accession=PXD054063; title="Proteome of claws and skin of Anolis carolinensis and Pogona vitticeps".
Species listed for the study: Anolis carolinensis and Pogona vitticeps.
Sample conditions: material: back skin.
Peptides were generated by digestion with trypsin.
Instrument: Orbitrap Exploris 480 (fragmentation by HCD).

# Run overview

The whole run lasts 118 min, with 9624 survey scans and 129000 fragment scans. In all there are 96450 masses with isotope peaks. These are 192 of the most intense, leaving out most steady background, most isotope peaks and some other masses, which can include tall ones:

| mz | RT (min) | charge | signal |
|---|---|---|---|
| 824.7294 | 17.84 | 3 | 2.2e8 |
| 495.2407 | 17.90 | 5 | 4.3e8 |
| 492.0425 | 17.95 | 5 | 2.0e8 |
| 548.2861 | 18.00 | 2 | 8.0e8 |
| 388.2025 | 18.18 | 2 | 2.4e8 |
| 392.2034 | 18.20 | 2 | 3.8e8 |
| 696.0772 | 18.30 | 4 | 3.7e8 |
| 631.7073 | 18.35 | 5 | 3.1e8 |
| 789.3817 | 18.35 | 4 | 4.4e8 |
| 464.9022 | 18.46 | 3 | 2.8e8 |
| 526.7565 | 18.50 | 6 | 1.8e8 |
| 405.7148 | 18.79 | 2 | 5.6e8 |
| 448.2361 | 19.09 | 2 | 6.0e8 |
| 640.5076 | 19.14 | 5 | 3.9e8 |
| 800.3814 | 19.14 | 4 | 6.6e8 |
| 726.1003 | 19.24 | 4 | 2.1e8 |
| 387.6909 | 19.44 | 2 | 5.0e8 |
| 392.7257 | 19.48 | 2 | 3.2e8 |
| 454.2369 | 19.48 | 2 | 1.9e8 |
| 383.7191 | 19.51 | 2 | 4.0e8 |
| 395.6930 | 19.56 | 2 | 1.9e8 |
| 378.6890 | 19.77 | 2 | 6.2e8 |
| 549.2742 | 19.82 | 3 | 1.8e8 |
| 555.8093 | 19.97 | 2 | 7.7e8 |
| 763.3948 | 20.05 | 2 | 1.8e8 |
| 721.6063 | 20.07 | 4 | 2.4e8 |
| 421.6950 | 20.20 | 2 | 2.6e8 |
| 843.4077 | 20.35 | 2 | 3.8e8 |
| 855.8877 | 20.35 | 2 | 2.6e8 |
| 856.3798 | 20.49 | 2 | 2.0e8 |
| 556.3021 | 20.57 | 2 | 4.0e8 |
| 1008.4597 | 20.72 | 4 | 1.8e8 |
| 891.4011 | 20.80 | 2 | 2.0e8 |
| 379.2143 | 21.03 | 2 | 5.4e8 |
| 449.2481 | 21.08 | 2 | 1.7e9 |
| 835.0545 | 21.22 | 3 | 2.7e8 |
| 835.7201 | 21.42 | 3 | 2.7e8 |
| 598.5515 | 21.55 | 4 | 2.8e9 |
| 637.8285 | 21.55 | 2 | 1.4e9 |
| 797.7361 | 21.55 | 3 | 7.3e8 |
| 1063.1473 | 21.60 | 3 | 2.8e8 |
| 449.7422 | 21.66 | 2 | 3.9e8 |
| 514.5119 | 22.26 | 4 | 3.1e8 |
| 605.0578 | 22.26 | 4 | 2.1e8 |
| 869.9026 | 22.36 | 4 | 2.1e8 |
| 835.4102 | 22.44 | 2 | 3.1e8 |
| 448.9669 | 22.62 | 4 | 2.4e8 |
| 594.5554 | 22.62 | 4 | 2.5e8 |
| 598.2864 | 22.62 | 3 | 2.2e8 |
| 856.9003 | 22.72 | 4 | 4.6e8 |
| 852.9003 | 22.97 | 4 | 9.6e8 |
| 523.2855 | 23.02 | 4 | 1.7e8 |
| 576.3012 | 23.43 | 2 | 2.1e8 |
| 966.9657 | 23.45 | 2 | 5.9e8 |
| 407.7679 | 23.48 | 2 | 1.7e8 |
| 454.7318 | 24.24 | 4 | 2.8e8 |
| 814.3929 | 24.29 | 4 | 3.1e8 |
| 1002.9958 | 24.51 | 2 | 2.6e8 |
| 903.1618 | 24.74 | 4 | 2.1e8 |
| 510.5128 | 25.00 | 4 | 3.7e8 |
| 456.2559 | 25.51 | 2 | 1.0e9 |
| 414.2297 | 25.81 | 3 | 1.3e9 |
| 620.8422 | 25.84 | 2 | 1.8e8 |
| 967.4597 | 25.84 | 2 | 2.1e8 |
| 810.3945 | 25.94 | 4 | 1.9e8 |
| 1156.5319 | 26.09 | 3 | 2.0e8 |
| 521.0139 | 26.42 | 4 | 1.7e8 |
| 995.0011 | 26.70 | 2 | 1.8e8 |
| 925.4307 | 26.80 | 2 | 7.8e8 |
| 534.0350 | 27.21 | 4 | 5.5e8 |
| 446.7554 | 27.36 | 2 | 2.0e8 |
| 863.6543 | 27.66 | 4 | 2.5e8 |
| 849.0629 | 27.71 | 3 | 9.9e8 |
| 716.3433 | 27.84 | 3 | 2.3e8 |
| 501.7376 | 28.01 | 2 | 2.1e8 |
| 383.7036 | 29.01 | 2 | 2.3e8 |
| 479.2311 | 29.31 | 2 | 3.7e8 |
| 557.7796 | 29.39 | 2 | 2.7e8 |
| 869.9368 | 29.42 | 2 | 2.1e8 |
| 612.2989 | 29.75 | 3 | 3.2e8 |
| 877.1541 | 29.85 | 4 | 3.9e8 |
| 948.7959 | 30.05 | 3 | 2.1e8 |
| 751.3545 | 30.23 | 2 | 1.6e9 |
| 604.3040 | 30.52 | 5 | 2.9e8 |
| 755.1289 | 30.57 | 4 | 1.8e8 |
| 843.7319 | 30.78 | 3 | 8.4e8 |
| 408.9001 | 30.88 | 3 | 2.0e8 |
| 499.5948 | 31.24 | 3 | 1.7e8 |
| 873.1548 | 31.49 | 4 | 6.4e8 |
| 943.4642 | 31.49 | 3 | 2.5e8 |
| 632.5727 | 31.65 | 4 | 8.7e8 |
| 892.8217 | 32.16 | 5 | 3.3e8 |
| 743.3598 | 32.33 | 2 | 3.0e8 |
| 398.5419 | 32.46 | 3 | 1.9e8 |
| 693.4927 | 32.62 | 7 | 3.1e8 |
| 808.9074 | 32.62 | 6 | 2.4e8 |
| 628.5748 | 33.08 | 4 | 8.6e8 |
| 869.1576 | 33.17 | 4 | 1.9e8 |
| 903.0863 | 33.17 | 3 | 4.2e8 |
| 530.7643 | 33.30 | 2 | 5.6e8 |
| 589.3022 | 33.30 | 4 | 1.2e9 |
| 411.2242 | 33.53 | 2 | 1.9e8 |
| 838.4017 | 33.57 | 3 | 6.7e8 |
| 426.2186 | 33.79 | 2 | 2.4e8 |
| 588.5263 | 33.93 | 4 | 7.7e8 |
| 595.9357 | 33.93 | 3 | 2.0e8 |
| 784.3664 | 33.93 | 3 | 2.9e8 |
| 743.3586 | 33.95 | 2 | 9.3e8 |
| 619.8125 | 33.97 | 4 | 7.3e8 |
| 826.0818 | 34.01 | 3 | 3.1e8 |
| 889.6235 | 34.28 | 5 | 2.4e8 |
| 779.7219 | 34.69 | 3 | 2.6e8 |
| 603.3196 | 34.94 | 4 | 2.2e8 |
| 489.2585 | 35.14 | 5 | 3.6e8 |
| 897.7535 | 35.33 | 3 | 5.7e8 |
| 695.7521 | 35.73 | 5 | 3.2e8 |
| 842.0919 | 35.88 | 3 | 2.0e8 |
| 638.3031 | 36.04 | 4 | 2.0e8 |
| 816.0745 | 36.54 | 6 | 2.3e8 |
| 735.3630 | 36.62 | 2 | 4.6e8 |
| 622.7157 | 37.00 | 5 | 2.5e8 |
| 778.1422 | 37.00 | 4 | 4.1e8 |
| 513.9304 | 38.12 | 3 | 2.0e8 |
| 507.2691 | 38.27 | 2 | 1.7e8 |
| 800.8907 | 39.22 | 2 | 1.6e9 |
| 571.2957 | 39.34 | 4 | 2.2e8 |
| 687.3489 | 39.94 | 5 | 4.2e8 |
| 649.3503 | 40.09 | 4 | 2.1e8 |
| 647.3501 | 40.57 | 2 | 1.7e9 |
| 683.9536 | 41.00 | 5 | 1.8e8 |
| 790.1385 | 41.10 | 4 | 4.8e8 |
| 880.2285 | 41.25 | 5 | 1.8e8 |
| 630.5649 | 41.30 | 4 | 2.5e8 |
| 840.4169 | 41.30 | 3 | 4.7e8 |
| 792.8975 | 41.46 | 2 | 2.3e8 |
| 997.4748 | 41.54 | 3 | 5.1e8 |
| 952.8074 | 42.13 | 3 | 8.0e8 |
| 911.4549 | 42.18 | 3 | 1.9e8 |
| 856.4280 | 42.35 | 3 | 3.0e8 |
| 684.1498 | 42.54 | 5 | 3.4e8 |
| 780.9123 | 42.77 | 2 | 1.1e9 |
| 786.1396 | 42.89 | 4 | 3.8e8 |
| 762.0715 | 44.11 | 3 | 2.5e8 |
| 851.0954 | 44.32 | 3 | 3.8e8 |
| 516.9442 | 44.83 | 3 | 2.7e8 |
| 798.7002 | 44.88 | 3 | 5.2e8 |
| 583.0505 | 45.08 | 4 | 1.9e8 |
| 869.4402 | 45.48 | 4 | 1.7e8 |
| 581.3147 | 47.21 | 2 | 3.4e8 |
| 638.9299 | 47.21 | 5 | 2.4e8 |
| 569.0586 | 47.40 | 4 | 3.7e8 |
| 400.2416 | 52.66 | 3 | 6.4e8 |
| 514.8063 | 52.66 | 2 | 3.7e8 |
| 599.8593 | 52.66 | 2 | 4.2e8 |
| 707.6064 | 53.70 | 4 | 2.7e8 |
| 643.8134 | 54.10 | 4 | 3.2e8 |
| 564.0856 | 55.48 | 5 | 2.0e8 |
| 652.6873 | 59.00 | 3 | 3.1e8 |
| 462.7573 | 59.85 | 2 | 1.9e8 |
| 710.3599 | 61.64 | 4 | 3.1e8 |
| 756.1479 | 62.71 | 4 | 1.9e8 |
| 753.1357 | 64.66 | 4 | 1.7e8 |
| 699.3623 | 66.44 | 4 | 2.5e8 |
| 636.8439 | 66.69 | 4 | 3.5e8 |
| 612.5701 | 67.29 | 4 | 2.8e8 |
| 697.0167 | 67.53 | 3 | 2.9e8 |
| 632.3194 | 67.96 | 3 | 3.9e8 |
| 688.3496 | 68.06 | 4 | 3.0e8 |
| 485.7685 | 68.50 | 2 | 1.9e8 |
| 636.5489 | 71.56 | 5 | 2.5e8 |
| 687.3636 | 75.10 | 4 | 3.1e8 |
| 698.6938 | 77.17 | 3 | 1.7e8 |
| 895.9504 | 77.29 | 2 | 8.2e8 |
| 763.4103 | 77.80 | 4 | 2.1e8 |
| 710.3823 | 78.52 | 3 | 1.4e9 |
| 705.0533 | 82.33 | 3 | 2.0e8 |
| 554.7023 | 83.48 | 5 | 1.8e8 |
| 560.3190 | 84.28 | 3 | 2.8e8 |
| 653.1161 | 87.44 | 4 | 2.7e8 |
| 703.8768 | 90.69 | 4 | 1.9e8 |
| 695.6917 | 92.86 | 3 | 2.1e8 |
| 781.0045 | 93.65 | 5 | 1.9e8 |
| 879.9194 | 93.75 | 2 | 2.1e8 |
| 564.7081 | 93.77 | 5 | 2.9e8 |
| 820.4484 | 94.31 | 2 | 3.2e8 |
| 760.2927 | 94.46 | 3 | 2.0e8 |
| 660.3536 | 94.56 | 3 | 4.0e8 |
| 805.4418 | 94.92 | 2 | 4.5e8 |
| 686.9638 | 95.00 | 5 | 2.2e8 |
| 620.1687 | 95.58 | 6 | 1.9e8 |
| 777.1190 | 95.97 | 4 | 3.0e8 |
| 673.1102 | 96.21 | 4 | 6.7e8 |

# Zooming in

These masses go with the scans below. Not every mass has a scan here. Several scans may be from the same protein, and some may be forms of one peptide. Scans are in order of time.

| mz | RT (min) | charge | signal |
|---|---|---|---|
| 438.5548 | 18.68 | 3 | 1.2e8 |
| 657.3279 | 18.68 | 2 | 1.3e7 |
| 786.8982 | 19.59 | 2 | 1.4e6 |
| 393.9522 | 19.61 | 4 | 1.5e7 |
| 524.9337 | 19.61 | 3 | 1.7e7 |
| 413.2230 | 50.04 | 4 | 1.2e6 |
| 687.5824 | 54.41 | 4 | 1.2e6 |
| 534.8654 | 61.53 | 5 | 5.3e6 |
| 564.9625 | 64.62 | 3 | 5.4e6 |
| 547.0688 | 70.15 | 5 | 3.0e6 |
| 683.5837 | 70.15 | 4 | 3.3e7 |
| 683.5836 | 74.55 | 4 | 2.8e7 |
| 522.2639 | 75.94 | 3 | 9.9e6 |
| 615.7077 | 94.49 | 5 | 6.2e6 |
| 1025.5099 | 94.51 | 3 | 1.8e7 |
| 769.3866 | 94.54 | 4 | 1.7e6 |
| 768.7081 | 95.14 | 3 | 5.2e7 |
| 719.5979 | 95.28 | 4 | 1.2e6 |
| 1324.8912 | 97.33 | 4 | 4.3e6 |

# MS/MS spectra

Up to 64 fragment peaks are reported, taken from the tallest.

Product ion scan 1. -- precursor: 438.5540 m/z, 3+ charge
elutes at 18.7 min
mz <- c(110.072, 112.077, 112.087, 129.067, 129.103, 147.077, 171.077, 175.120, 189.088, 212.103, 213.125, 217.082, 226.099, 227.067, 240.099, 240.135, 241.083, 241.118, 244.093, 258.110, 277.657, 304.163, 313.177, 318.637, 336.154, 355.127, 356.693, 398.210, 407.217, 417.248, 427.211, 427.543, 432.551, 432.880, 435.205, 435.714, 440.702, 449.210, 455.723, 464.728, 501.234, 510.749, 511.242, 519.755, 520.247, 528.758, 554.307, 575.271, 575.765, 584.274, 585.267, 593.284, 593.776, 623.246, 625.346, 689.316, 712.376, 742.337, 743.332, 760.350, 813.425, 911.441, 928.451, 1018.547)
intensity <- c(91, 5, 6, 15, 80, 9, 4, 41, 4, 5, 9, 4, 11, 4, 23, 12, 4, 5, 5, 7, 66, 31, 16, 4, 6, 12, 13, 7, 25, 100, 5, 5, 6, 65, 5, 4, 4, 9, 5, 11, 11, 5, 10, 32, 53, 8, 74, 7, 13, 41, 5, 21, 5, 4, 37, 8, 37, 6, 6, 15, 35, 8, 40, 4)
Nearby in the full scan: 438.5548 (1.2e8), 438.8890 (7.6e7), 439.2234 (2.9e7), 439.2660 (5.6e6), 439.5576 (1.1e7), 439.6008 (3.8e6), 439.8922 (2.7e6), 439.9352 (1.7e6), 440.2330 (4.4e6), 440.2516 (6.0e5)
Ions assigned: y1 +R 175.12, y2 +E 304.16, y3 +L 417.25, y4 +H 554.31, y4(2+) 277.66, y5 +A 625.35, y5(2+) 313.18, y6 +S 712.38, y6(2+) 356.69, y7 +T 813.43, y7(2+) 407.22, y8 +D 928.45, y8(2+) 464.73, y9(2+) +Q 528.76, y10(2+) +E 593.28, b4 501.23, b6 +TS 689.32, b7 +A 760.35, b8(2+) +H 449.21, y7-18(2+) 398.21, y8-18(2+) 455.72, y9-18(2+) 519.76, y9-17(2+) 520.25, b2-18 240.14, b2-17 241.12, b5-18 584.27, b6-18(2+) 336.15, b7-18 742.34, b7-17 743.33, b8-17(2+) 440.70, prec-18(3+) 432.55, prec-17(3+) 432.88, TS-18 internal 171.08, TS internal 189.09, DT internal 217.08, EQ-18 internal 240.10, QD internal 244.09, EQ internal 258.11, immonium H 110.07, immonium R-17 112.09
Plausible peptides:
1) KEQDTSAHLER	near certain, 99%
Protein: Myosin-4-like (LOC110075058, A0ABM5FMB9)

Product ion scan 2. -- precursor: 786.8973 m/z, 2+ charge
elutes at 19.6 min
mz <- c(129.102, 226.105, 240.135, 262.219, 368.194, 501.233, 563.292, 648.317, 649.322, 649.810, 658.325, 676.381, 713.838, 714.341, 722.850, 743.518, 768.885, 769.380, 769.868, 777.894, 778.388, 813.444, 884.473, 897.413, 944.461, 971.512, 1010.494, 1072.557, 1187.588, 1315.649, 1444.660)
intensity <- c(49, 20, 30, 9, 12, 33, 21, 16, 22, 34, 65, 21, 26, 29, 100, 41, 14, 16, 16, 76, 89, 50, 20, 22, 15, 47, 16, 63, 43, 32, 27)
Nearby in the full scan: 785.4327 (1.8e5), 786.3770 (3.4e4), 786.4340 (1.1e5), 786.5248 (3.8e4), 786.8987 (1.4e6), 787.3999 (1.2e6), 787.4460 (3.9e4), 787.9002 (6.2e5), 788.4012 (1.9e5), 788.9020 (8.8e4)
Compared with scan 1, this peptide measures about 259.14 Da heavier. The peaks in common include that scan's b4. Moved by the same mass: that scan's y2 to 563.29 (y4 here), y3 to 676.38 (y5 here), y4 to 813.44 (y6 here), y5 to 884.47 (y7 here), y6 to 971.51 (y8 here).
Ions assigned: y4 563.29, y5 +L 676.38, y6 +H 813.44, y7 +A 884.47, y8 +S 971.51, y9 +T 1072.56, y10 +D 1187.59, y11 +Q 1315.65, y11(2+) 658.33, y12 +E 1444.66, y12(2+) 722.85, b4 501.23, b8 897.41, b9 +L 1010.49, b11(2+) +ER 648.32, b12(2+) +M 713.84, y1-18 129.10, y11-18(2+) 649.32, y11-17(2+) 649.81, y12-17(2+) 714.34, b2-18 240.14, b3-18 368.19, prec-18(2+) 777.89, prec-17(2+) 778.39
Plausible peptides:
1) KEQDTSAHLERMK	near certain, 99%
Protein: Myosin-4-like (LOC110075058, A0ABM5FMB9)

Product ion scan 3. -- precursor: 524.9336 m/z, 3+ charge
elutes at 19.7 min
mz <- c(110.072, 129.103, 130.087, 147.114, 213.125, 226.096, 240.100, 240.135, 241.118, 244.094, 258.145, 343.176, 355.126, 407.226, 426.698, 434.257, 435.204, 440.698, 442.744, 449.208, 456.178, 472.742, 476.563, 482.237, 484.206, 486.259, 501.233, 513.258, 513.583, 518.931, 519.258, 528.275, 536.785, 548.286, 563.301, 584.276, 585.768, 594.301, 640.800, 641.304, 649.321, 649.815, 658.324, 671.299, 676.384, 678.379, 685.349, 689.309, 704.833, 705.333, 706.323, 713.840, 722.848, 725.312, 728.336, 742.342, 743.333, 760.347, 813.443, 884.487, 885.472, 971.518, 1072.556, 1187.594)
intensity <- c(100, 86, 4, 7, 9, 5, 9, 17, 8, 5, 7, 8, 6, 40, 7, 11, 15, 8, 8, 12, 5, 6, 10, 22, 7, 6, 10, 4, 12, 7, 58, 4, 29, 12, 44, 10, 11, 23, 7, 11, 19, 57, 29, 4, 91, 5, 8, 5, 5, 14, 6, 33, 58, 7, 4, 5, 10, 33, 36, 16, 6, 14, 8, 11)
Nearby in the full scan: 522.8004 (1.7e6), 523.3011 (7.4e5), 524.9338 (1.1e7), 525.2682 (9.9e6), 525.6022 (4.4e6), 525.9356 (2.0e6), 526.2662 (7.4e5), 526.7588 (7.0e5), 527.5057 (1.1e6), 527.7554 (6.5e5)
The same neutral mass as scan 2, in a different charge state and at about the same time. The peaks in common include that scan's y5, y6, y7, y8, y9, y10, y11(2+) and y12(2+).
Ions assigned: y1 +K 147.11, y3 +RM 434.26, y4 +E 563.30, y5 +L 676.38, y6 +H 813.44, y6(2+) 407.23, y7 +A 884.49, y7(2+) 442.74, y8 +S 971.52, y8(2+) 486.26, y9 +T 1072.56, y9(2+) 536.79, y10 +D 1187.59, y10(2+) 594.30, y11(2+) +Q 658.32, y12(2+) +E 722.85, y12(3+) 482.24, b2 +KE 258.15, b4 +QD 501.23, b6 +TS 689.31, b7 +A 760.35, b8(2+) +H 449.21, b12(2+) 713.84, y1-18 129.10, y1-17 130.09, y9-17(2+) 528.28, y11-18(2+) 649.32, y11-17(2+) 649.82, b2-18 240.14, b2-17 241.12, b4-17 484.21, b5-18 584.28, b6-18 671.30, b7-18 742.34, b7-17 743.33, b8-17(2+) 440.70, b12-18(2+) 704.83, b12-17(2+) 705.33, prec-18(3+) 518.93, prec-17(3+) 519.26, QD internal 244.09, immonium H 110.07
Plausible peptides:
1) KEQDTSAHLERMK	near certain, 99%
Protein: Myosin-4-like (LOC110075058, A0ABM5FMB9)

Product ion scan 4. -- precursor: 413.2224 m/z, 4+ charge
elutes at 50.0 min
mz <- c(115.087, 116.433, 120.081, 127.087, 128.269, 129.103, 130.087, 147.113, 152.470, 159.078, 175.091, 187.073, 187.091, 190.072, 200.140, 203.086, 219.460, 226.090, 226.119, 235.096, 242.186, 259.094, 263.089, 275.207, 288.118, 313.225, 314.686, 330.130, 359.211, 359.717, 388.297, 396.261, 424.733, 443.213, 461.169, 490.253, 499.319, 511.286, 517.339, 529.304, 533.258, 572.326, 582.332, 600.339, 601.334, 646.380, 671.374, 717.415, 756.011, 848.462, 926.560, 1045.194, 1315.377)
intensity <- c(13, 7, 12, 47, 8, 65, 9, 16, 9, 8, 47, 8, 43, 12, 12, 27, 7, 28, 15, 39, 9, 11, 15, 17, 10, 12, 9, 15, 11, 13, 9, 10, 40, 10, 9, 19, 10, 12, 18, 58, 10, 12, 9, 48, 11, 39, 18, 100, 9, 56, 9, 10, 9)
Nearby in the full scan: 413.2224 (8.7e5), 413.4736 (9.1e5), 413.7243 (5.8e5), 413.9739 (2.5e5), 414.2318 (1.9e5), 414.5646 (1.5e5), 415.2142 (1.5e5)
Ions assigned: y1 +K 147.11, y2 +K 275.21, y3 +L 388.30, y4 +E 517.34, y5 +E 646.38, y6 +A 717.42, y6(2+) 359.21, y7 +M 848.46, y7(2+) 424.73, y8(2+) +M 490.25, b2 +KA 200.14, b3 +I 313.23, b5 +TD 529.30, b6 +A 600.34, b7 +A 671.37, y1-18 129.10, y1-17 130.09, y4-18 499.32, y5-18(2+) 314.69, b4-18 396.26, b5-18 511.29, b6-18 582.33, DA-28 internal 159.08, AM-28 internal 175.09, DA internal 187.07, AM internal 203.09, MM-28 internal 235.10, LK internal 242.19, EE internal 259.09, MM internal 263.09, TDA internal 288.12, AEE internal 330.13, AEEL internal 443.21, MAEE internal 461.17
Plausible peptides:
1) KAITDAAMMAEELKK	near certain, 99%
Protein: Myosin-4-like (LOC110075058, A0ABM5FMB9)

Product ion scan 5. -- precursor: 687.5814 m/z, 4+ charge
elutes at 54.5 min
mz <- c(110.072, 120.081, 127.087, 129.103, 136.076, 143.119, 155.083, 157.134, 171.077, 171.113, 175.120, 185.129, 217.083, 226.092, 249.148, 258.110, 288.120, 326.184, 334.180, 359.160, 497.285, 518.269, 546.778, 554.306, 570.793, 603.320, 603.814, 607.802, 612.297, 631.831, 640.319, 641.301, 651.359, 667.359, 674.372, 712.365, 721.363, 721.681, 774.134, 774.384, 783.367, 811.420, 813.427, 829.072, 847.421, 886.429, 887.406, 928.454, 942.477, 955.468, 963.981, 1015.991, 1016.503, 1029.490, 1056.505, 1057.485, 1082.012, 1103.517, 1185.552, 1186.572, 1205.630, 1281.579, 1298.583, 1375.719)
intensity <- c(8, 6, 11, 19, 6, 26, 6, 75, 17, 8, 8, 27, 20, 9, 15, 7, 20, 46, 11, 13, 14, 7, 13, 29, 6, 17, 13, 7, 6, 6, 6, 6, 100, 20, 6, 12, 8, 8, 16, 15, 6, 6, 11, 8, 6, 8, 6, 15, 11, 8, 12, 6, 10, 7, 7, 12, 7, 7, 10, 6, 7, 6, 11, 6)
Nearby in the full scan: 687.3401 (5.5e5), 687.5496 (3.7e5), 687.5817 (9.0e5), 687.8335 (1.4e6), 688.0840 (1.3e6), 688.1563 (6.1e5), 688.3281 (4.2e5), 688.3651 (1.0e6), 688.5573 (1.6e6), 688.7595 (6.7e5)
Ions assigned: y1 +R 175.12, y4 +HLE 554.31, y6 +SA 712.37, y7 +T 813.43, y8 +D 928.45, y9 +Q 1056.51, y10 +E 1185.55, y16(2+) 963.98, y17(2+) +M 1029.49, b2 +AI 185.13, y16-17(2+) 955.47, a2 157.13, DAA internal 258.11, TDA internal 288.12, TDAA internal 359.16, immonium H 110.07
Plausible peptides:
1) AITDAAM[Oxidation]MAEELK[Carbamyl]KEQDTSAHLER	long shot, 15%
2) AITDAAM[Oxidation]MAEELKK[Carbamyl]EQDTSAHLER	long shot, 10%
3) AITDAAMM[Oxidation]AEELK[Carbamyl]KEQDTSAHLER	long shot, 5%
Protein: Myosin-4-like (LOC110075058, A0ABM5FMB9), if the peptide is right

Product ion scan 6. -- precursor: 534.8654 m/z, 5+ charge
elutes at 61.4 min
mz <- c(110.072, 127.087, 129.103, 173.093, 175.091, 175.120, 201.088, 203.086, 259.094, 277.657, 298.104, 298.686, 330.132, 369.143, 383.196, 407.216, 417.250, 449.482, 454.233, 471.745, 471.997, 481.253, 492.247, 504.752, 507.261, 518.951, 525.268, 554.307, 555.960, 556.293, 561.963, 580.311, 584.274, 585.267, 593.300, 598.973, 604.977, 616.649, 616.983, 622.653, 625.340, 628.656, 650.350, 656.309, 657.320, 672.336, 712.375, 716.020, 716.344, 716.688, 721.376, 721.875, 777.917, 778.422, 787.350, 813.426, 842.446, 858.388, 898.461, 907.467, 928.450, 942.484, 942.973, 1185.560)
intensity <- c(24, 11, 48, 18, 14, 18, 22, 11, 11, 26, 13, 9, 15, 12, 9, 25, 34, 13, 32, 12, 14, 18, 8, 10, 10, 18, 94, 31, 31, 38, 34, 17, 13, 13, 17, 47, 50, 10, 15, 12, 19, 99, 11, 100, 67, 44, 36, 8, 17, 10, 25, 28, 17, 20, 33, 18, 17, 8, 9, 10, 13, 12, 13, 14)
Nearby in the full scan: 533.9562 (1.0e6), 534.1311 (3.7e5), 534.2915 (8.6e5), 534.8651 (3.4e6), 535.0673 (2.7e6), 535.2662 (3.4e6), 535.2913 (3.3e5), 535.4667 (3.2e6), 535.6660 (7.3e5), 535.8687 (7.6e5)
Compared with scan 1, this peptide measures about 1356.65 Da heavier. Recurring here: that scan's y3, y4, y4(2+), y5, y6, y7, y7(2+) and y8.
Ions assigned: y1 +R 175.12, y3 +LE 417.25, y4 +H 554.31, y4(2+) 277.66, y5 +A 625.34, y6 +S 712.38, y7 +T 813.43, y7(2+) 407.22, y8 +D 928.45, y10 +EQ 1185.56, y11(2+) +K 657.32, y12(2+) +K 721.38, y12(3+) 481.25, y13(2+) +L 777.92, y13(3+) 518.95, y14(2+) +E 842.45, y14(3+) 561.96, y15(3+) +E 604.98, y16(2+) +A 942.48, y16(3+) 628.66, y17(3+) +M 672.34, y18(3+) +M 716.02, b4 383.20, b5 +A 454.23, b6 +A 525.27, b7 +M 656.31, b8 +M 787.35, b9 +A 858.39, y10-18(2+) 584.27, b6-18 507.26, AE-28 internal 173.09, AM-28 internal 175.09, AE internal 201.09, AM internal 203.09, EE internal 259.09, AEE internal 330.13, immonium H 110.07, y12(2+)+i 721.88, y13(2+)+i 778.42
Plausible peptides:
1) AIT[Dehydrated]DAAMMAEELKKEQDTSAHLER	likely, 75%
2) AITD[Dehydrated]AAMMAEELKKEQDTSAHLER	long shot, 10%
Protein: Myosin-4-like (LOC110075058, A0ABM5FMB9)

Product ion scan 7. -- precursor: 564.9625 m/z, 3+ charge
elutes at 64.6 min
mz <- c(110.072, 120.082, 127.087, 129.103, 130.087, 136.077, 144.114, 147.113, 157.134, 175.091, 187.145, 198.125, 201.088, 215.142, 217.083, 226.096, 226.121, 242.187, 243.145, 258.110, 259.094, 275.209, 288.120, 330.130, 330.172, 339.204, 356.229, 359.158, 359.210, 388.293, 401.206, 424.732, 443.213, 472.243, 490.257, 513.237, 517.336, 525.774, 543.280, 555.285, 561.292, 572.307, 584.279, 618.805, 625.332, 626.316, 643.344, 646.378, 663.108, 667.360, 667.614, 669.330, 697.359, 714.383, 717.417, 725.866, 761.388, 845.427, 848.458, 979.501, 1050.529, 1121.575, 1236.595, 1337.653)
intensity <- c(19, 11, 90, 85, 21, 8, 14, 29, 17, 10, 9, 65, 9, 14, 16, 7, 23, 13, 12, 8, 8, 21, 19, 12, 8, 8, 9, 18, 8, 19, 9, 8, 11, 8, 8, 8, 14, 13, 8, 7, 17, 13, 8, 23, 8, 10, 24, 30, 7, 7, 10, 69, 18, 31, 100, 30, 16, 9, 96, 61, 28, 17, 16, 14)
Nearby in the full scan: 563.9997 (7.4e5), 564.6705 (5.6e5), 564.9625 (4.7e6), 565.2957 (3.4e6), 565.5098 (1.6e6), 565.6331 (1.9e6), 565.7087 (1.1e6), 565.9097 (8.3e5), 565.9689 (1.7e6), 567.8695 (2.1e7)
Relative to scan 4, this peptide measures about 43.01 Da heavier. The peaks in common include scan 4's y3, y4, y5, y6, y6(2+), y7, y7(2+) and y8(2+). Moved by the same mass: that scan's b2 to 243.15, b3 to 356.23, b5 to 572.31, b6 to 643.34, b7 to 714.38.
Ions assigned: y1 +K 147.11, y2 +K 275.21, y3 +L 388.29, y4 +E 517.34, y5 +E 646.38, y6 +A 717.42, y6(2+) 359.21, y7 +M 848.46, y7(2+) 424.73, y8 +M 979.50, y8(2+) 490.26, y9 +A 1050.53, y9(2+) 525.77, y10 +A 1121.58, y10(2+) 561.29, y11 +D 1236.60, y11(2+) 618.81, y12 +T 1337.65, y12(2+) 669.33, y13(2+) +I 725.87, y14(2+) +A 761.39, b2 +[Carbamyl]-KA 243.15, b3 +I 356.23, b5 +TD 572.31, b6 +A 643.34, b7 +A 714.38, b8 +M 845.43, y1-18 129.10, y1-17 130.09, b2-17 226.12, b3-17 339.20, b5-17 555.29, b6-18 625.33, b6-17 626.32, b7-17 697.36, a1 144.11, AE internal 201.09, TD internal 217.08, LK internal 242.19, DAA internal 258.11, EE internal 259.09, TDA internal 288.12, AEE internal 330.13, TDAA internal 359.16, AITD internal 401.21, AEEL internal 443.21
Plausible peptides:
1) [Carbamyl]-KAITDAAMMAEELKK	very likely, 90%
Protein: Myosin-4-like (LOC110075058, A0ABM5FMB9)

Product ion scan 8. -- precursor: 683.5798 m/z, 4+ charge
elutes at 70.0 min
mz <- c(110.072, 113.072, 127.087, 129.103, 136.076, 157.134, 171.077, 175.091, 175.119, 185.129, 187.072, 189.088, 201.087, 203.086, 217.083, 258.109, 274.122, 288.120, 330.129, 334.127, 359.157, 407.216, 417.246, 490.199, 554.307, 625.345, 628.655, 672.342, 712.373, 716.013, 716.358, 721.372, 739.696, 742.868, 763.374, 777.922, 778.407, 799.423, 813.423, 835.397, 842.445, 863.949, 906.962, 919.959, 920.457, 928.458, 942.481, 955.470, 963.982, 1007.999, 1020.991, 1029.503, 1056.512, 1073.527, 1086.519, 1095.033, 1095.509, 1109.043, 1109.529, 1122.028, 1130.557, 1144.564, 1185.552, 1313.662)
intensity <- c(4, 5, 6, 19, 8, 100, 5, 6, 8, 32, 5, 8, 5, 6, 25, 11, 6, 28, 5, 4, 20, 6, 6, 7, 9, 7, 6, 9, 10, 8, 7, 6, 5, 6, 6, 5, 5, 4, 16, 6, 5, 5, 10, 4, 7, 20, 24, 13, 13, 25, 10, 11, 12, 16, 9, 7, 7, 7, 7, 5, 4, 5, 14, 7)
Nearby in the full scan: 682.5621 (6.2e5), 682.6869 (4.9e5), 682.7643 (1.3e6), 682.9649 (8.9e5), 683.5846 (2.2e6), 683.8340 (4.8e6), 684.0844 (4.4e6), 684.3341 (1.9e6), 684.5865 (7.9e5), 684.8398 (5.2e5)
Ions assigned: none
Plausible peptides: not identified

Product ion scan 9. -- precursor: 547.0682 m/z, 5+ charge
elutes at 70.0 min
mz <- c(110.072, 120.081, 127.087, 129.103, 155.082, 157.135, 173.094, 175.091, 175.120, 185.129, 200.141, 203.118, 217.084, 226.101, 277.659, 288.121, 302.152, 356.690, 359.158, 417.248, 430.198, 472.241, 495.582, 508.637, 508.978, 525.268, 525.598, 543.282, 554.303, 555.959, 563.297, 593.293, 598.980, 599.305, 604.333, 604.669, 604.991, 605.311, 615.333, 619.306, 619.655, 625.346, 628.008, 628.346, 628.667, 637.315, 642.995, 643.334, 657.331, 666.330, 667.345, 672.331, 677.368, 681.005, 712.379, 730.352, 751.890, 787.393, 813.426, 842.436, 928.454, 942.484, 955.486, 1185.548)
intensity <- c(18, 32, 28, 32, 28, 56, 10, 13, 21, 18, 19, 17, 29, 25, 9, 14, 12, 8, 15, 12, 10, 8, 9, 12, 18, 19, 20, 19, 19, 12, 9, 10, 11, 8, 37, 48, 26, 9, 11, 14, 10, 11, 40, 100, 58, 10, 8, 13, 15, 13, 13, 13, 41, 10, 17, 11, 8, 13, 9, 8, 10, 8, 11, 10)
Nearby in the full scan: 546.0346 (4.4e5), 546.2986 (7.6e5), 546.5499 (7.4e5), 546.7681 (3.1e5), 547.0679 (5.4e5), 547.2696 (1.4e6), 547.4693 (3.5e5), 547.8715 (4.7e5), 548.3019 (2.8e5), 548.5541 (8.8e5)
Ions assigned: y1 +R 175.12, y3 +LE 417.25, y4 +H 554.30, y4(2+) 277.66, y5 +A 625.35, y6 +S 712.38, y6(2+) 356.69, y7 +T 813.43, y8 +D 928.45, y10 +EQ 1185.55, y11(2+) +K 657.33, y12(3+) +K[Carbamyl] 495.58, y15(3+) +EEL 619.31, y16(3+) +A 643.00, y18(3+) +MM 730.35, b2 +AI 185.13, b5 +TDA 472.24, b6 +A 543.28, b6-18 525.27, a2 157.14, TDA internal 288.12, TDAA internal 359.16, immonium H 110.07, y16(3+)+i 643.33
Plausible peptides:
1) AITDAAMMAEELK[Carbamyl]KEQDTSAHLER	long shot, 25%
Protein: Myosin-4-like (LOC110075058, A0ABM5FMB9), if the peptide is right

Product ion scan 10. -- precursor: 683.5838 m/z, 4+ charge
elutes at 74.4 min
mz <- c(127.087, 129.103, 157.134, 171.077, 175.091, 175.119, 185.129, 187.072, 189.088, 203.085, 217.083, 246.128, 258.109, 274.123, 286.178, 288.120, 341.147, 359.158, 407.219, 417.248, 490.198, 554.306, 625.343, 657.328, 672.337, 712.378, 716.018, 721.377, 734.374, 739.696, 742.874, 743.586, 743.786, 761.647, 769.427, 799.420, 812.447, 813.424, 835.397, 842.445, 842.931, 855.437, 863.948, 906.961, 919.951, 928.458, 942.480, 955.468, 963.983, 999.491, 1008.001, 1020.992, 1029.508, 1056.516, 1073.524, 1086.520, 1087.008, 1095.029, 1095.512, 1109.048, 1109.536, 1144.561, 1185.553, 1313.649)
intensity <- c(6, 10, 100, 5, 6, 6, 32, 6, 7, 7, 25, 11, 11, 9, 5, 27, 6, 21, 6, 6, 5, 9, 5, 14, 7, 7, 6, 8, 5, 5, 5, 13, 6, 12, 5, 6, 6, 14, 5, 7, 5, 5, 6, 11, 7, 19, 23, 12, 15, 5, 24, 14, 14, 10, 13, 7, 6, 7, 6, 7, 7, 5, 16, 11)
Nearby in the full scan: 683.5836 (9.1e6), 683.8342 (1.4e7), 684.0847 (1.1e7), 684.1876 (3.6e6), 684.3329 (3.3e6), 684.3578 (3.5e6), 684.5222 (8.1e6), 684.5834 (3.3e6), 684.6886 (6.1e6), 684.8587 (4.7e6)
Ions assigned: none
Plausible peptides: unknown

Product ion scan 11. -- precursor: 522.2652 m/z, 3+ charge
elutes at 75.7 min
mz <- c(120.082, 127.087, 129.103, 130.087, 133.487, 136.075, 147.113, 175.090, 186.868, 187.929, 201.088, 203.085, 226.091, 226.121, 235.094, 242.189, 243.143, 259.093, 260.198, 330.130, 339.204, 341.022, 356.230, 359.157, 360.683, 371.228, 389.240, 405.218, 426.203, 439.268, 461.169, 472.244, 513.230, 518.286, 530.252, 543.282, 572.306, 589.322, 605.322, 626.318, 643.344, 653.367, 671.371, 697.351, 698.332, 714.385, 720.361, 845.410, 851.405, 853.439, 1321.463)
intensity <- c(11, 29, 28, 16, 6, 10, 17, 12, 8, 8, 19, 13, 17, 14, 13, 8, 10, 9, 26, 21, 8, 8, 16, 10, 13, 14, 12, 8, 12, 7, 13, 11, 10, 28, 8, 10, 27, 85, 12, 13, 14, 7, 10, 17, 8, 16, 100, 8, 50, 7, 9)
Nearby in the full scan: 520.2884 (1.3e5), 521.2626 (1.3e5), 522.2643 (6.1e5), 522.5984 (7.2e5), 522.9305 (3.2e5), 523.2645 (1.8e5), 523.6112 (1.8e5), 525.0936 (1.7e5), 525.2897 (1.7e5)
Against scan 7, the neutral mass is about 128.09 Da lighter. Shared peaks include that scan's b2, b3, b5, b6, b7, b8 and y1. Moved by the same mass: scan 7's y3 to 260.20 (y2 here), y4 to 389.24 (y3 here), y5 to 518.29 (y4 here), y6 to 589.32 (y5 here), y7 to 720.36 (y6 here).
Ions assigned: y1 +K 147.11, y2 +L 260.20, y3 +E 389.24, y4 +E 518.29, y5 +A 589.32, y6 +M 720.36, y6(2+) 360.68, y7 +M 851.41, y7(2+) 426.20, y13(2+) 697.35, b2 +[Carbamyl]-KA 243.14, b3 +I 356.23, b5 +TD 572.31, b6 +A 643.34, b7 +A 714.39, b8 +M 845.41, y1-18 129.10, y1-17 130.09, y2-18 242.19, y3-18 371.23, b2-17 226.12, b3-17 339.20, b4-18 439.27, b6-17 626.32, AM-28 internal 175.09, AE internal 201.09, AM internal 203.09, EE internal 259.09, AEE internal 330.13, TDAA internal 359.16, MAEE internal 461.17
Plausible peptides:
1) [Carbamyl]-KAITDAAMMAEELK	likely, 75%
2) K[Carbamyl]AITDAAMMAEELK	long shot, 10%
Protein: Myosin-4-like (LOC110075058, A0ABM5FMB9)

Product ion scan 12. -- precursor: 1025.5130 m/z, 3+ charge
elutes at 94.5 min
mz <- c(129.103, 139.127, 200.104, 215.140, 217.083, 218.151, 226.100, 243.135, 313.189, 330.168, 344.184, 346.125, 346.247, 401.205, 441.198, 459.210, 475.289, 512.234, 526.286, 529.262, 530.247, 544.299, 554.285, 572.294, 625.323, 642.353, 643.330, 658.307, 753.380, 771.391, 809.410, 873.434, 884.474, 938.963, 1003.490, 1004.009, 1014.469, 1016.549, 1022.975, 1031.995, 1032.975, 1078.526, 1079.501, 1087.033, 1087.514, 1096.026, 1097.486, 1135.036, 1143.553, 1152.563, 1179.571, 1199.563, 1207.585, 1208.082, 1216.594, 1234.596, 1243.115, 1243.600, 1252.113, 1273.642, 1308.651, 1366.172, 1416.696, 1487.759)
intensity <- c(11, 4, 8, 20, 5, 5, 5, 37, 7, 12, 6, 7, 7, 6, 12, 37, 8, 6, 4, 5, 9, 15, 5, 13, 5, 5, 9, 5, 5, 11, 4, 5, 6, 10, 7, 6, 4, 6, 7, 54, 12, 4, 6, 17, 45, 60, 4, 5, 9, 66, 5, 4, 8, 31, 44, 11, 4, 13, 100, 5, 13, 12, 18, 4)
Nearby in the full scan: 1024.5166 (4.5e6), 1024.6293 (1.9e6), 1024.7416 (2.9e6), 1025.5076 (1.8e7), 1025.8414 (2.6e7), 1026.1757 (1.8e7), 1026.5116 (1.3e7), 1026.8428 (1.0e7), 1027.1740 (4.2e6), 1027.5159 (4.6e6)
Ions assigned: y2 +AK 218.15, y3 +K 346.25, y4 +E 475.29, y9 1016.55, y11 +QE 1273.64, y15(2+) 873.43, y16(2+) +M 938.96, y17(2+) +E 1003.49, y18(2+) +G 1032.00, y19(2+) +Q 1096.03, y20(2+) +I 1152.56, y21(2+) +Q 1216.59, y22(2+) +A 1252.11, y23(2+) +I 1308.65, y24(2+) +D 1366.17, y25(2+) +T 1416.70, b2 +LE 243.14, b3 +T 344.18, b4 +D 459.21, b5 +I 572.29, b6 +A 643.33, b7 +Q 771.39, b8 +I 884.47, b20(2+) 1143.55, y1-18 129.10, y18-18(2+) 1022.98, y19-17(2+) 1087.51, y21-18(2+) 1207.59, y21-17(2+) 1208.08, y22-18(2+) 1243.12, y22-17(2+) 1243.60, b4-18 441.20, b5-18 554.29, b6-18 625.32, b7-18 753.38, b20-17(2+) 1135.04, a2 215.14, a5 544.30, AQ internal 200.10, TD internal 217.08, IAQ internal 313.19, TDI internal 330.17, ETD internal 346.13, TDIA internal 401.21
Plausible peptides:
1) LETDIAQIQGEMEETIQEARNAEEKAK	near certain, 99%
Protein: Myosin-4-like (LOC110075058, A0ABM5FMB9)

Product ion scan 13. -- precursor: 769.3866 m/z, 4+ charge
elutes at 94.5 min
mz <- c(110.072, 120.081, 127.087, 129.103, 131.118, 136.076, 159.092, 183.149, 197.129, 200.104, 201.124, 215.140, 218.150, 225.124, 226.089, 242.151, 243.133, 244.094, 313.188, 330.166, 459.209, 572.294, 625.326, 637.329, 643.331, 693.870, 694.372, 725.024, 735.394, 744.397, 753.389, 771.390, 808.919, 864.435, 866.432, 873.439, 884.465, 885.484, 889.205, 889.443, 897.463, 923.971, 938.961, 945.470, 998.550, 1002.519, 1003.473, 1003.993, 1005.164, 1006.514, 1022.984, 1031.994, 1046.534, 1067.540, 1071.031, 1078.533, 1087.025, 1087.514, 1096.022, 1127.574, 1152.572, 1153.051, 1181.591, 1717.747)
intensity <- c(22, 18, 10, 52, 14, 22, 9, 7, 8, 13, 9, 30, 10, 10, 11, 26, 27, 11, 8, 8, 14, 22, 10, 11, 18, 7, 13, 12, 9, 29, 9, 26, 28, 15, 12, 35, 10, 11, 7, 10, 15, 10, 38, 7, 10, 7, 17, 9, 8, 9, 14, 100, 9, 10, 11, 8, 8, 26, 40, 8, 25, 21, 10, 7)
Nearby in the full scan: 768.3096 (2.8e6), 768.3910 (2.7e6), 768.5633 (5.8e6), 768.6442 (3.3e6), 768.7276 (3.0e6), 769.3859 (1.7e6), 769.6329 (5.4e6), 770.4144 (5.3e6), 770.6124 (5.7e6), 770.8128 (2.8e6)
Same neutral mass as scan 12, in a different charge state and at about the same time. Shared peaks include scan 12's b8, y2, y15(2+), y16(2+), y17(2+), y18(2+), y19(2+) and y20(2+).
Ions assigned: y2 +AK 218.15, y11(2+) 637.33, y12(2+) +I 693.87, y13(2+) +T 744.40, y14(2+) +E 808.92, y15(2+) +E 873.44, y16(2+) +M 938.96, y17(2+) +E 1003.47, y18(2+) +G 1031.99, y19(2+) +Q 1096.02, y20(2+) +I 1152.57, b2 +LE 243.13, b4 +TD 459.21, b5 +I 572.29, b6 +A 643.33, b7 +Q 771.39, b8 +I 884.47, y1-18 129.10, y2-17 201.12, y9-18 998.55, y10-18 1127.57, y13-18(2+) 735.39, y15-18(2+) 864.44, y18-18(2+) 1022.98, y19-18(2+) 1087.03, y19-17(2+) 1087.51, b2-18 225.12, b6-18 625.33, a2 215.14, AQ internal 200.10, QI internal 242.15, IAQ internal 313.19, TDI internal 330.17
Plausible peptides:
1) LETDIAQIQGEMEETIQEARNAEEKAK	near certain, 99%
Protein: Myosin-4-like (LOC110075058, A0ABM5FMB9)

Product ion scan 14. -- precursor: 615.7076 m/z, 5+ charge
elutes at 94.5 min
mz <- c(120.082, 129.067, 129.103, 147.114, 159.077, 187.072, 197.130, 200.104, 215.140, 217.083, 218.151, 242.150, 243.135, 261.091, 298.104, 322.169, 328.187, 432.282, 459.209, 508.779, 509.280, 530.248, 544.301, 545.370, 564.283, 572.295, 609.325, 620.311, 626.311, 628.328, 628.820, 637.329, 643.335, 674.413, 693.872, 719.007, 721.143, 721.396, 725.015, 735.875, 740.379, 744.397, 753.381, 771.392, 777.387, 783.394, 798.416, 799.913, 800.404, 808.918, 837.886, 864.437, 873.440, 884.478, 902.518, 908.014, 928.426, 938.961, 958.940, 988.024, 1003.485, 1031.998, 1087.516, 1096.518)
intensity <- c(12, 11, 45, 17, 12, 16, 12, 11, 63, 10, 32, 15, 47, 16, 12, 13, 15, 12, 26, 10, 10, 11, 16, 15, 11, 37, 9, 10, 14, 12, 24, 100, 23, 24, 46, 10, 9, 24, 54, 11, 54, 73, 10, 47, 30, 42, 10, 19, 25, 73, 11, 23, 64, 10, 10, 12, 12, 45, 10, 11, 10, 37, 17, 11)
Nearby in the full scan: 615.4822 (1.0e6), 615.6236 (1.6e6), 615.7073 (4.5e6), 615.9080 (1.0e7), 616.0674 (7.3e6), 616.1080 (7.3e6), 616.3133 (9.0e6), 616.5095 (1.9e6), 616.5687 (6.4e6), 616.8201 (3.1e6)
The same neutral mass as scan 12, in a different charge state and at about the same time. Shared peaks include that scan's b6, b7, b8, y2, y15(2+), y16(2+), y17(2+) and y18(2+).
Ions assigned: y1 +K 147.11, y2 +A 218.15, y9(2+) 508.78, y11(2+) +QE 637.33, y12(2+) +I 693.87, y13(2+) +T 744.40, y14(2+) +E 808.92, y15(2+) +E 873.44, y16(2+) +M 938.96, y16(3+) 626.31, y17(2+) +E 1003.49, y18(2+) +G 1032.00, b2 +LE 243.14, b4 +TD 459.21, b5 +I 572.30, b6 +A 643.34, b7 +Q 771.39, b8 +I 884.48, y1-18 129.10, y11-18(2+) 628.33, y11-17(2+) 628.82, y14-18(2+) 799.91, y14-17(2+) 800.40, y15-18(2+) 864.44, y19-17(2+) 1087.52, b7-18 753.38, a2 215.14, a5 544.30, GE-28 internal 159.08, GE internal 187.07, AQ internal 200.10, TD internal 217.08, QI internal 242.15, EM internal 261.09, y9(2+)+i 509.28
Plausible peptides:
1) LETDIAQIQGEMEETIQEARNAEEKAK	near certain, 99%
Protein: Myosin-4-like (LOC110075058, A0ABM5FMB9)
Apparently also in the isolation window: LEDEC[Carbamidomethyl]AELKKDIDDLEITLAK (4+), giving y4 432.28, y5 545.37, y6 674.41, y8 902.52

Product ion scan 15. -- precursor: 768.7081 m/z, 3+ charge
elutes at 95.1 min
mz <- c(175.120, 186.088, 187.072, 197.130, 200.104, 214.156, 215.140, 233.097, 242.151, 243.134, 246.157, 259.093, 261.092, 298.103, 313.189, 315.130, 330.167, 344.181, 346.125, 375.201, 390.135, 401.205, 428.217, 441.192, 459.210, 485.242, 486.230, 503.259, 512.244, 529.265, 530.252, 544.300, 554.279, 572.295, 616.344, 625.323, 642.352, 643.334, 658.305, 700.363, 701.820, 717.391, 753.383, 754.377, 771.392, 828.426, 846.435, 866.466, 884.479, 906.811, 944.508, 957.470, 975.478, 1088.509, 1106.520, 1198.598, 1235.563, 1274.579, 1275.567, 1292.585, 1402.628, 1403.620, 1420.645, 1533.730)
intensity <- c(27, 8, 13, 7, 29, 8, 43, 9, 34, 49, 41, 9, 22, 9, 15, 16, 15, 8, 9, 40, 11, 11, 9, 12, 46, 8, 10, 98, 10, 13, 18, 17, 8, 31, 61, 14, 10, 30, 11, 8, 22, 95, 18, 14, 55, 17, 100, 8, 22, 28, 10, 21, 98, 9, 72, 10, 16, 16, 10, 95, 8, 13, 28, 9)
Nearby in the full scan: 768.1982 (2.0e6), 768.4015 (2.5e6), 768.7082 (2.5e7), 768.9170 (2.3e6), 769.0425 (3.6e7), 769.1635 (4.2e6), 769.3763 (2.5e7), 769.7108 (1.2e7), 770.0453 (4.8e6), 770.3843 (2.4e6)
Compared with scan 14, this peptide measures about 770.40 Da lighter. Shared peaks include scan 14's b2, b4, b5, b6, b7 and b8.
Ions assigned: y1 +R 175.12, y2 +A 246.16, y3 +E 375.20, y4 +Q 503.26, y5 +I 616.34, y6 +T 717.39, y7 +E 846.44, y8 +E 975.48, y9 +M 1106.52, y10 +E 1235.56, y11 +G 1292.59, y12 +Q 1420.65, y13 +I 1533.73, b2 +LE 243.13, b3 +T 344.18, b4 +D 459.21, b5 +I 572.30, b6 +A 643.33, b7 +Q 771.39, b8 +I 884.48, b11 +QGE 1198.60, y4-17 486.23, y6-17 700.36, y7-18 828.43, y8-18 957.47, y9-18 1088.51, y11-18 1274.58, y11-17 1275.57, y12-18 1402.63, y12-17 1403.62, y12-18(2+) 701.82, b5-18 554.28, b6-18 625.32, b7-18 753.38, b8-18 866.47, a2 215.14, a5 544.30, QG internal 186.09, GE internal 187.07, AQ internal 200.10, QI-28 internal 214.16, EM-28 internal 233.10, QI internal 242.15, EE internal 259.09, EM internal 261.09, IAQ internal 313.19, QGE internal 315.13, TDI internal 330.17, ETD internal 346.13, EME internal 390.14, TDIA internal 401.21, DIAQ internal 428.22
Plausible peptides:
1) LETDIAQIQGEMEETIQEAR	near certain, 99%
Protein: Myosin-4-like (LOC110075058, A0ABM5FMB9)

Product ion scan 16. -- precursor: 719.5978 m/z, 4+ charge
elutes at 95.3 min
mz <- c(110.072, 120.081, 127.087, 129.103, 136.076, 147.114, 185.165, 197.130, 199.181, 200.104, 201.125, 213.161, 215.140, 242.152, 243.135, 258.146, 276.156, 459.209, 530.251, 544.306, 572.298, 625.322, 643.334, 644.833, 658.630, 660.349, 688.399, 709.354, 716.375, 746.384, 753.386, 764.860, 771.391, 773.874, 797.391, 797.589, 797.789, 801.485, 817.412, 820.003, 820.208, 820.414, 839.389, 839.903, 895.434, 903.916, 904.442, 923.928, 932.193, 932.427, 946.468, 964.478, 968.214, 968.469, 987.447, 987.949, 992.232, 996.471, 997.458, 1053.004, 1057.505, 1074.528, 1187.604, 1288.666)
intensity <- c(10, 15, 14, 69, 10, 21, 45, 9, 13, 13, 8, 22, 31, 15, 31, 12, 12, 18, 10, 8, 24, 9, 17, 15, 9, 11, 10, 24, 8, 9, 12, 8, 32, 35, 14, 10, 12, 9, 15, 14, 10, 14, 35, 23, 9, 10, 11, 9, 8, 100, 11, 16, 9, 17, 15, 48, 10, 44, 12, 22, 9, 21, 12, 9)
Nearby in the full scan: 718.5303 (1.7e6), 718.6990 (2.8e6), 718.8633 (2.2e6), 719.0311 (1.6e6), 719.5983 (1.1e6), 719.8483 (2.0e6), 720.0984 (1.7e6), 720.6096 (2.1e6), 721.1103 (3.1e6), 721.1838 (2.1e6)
Compared with scan 14, the neutral mass is about 199.14 Da lighter. Shared peaks include that scan's b2, b4, b5, b6, b7 and y1. Moved by the same mass, divided by the ion's charge: that scan's y13(2+) to 644.83 (y11(2+) here), y14(2+) to 709.35 (y12(2+) here), y15(2+) to 773.87 (y13(2+) here), y16(2+) to 839.39 (y14(2+) here), y17(2+) to 903.92 (y15(2+) here).
Ions assigned: y1 +K 147.11, y2 +E 276.16, y6 746.38, y7 +A 817.41, y8 +E 946.47, y9 +Q 1074.53, y10 +I 1187.60, y11 +T 1288.67, y11(2+) 644.83, y12(2+) +E 709.35, y13(2+) +E 773.87, y14(2+) +M 839.39, y15(2+) +E 903.92, y16(2+) +G 932.43, y17(2+) +Q 996.47, y18(2+) +I 1053.00, b2 +LE 243.14, b4 +TD 459.21, b5 +I 572.30, b6 +A 643.33, b7 +Q 771.39, y1-18 129.10, y2-18 258.15, y9-17 1057.51, y13-18(2+) 764.86, y16-17(2+) 923.93, y17-18(2+) 987.45, y17-17(2+) 987.95, b6-18 625.32, b7-18 753.39, a2 215.14, AQ internal 200.10, QI internal 242.15
Plausible peptides:
1) LETDIAQIQGEMEETIQEARNAEEK	near certain, 99%
Protein: Myosin-4-like (LOC110075058, A0ABM5FMB9)

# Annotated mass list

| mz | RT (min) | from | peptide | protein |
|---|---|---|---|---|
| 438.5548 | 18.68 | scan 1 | KEQDTSAHLER | Myosin-4-like (A0ABM5FMB9) |
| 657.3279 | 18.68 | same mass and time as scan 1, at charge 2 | KEQDTSAHLER | Myosin-4-like (A0ABM5FMB9) |
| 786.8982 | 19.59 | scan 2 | KEQDTSAHLERMK | Myosin-4-like (A0ABM5FMB9) |
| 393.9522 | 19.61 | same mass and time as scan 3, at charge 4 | KEQDTSAHLERMK | Myosin-4-like (A0ABM5FMB9) |
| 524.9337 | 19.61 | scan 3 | KEQDTSAHLERMK | Myosin-4-like (A0ABM5FMB9) |
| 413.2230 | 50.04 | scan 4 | KAITDAAMMAEELKK | Myosin-4-like (A0ABM5FMB9) |
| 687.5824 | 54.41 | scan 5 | AITDAAM[Oxidation]MAEELK[Carbamyl]KEQDTSAHLER (only a guess) | Myosin-4-like (A0ABM5FMB9), if the peptide is right |
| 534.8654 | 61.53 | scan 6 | AIT[Dehydrated]DAAMMAEELKKEQDTSAHLER (site uncertain) | Myosin-4-like (A0ABM5FMB9) |
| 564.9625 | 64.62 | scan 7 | [Carbamyl]-KAITDAAMMAEELKK | Myosin-4-like (A0ABM5FMB9) |
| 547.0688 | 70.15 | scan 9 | AITDAAMMAEELK[Carbamyl]KEQDTSAHLER (only a guess) | Myosin-4-like (A0ABM5FMB9), if the peptide is right |
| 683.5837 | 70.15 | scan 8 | no label | - |
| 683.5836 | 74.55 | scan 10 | no label | - |
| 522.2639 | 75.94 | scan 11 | [Carbamyl]-KAITDAAMMAEELK (site uncertain) | Myosin-4-like (A0ABM5FMB9) |
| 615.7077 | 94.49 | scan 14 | LETDIAQIQGEMEETIQEARNAEEKAK | Myosin-4-like (A0ABM5FMB9) |
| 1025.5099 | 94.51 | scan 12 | LETDIAQIQGEMEETIQEARNAEEKAK | Myosin-4-like (A0ABM5FMB9) |
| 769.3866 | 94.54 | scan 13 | LETDIAQIQGEMEETIQEARNAEEKAK | Myosin-4-like (A0ABM5FMB9) |
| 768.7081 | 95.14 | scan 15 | LETDIAQIQGEMEETIQEAR | Myosin-4-like (A0ABM5FMB9) |
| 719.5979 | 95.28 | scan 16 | LETDIAQIQGEMEETIQEARNAEEK | Myosin-4-like (A0ABM5FMB9) |
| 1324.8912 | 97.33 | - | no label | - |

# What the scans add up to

- Scans 1, 2, 3, 4, 6, 7, 11, 12, 13, 14, 15 and 16: 8 peptides of Myosin-4-like (LOC110075058, A0ABM5FMB9). These scans cover residues 1731-1784 of its 1936 residues. Scans 5 and 9 may belong here too.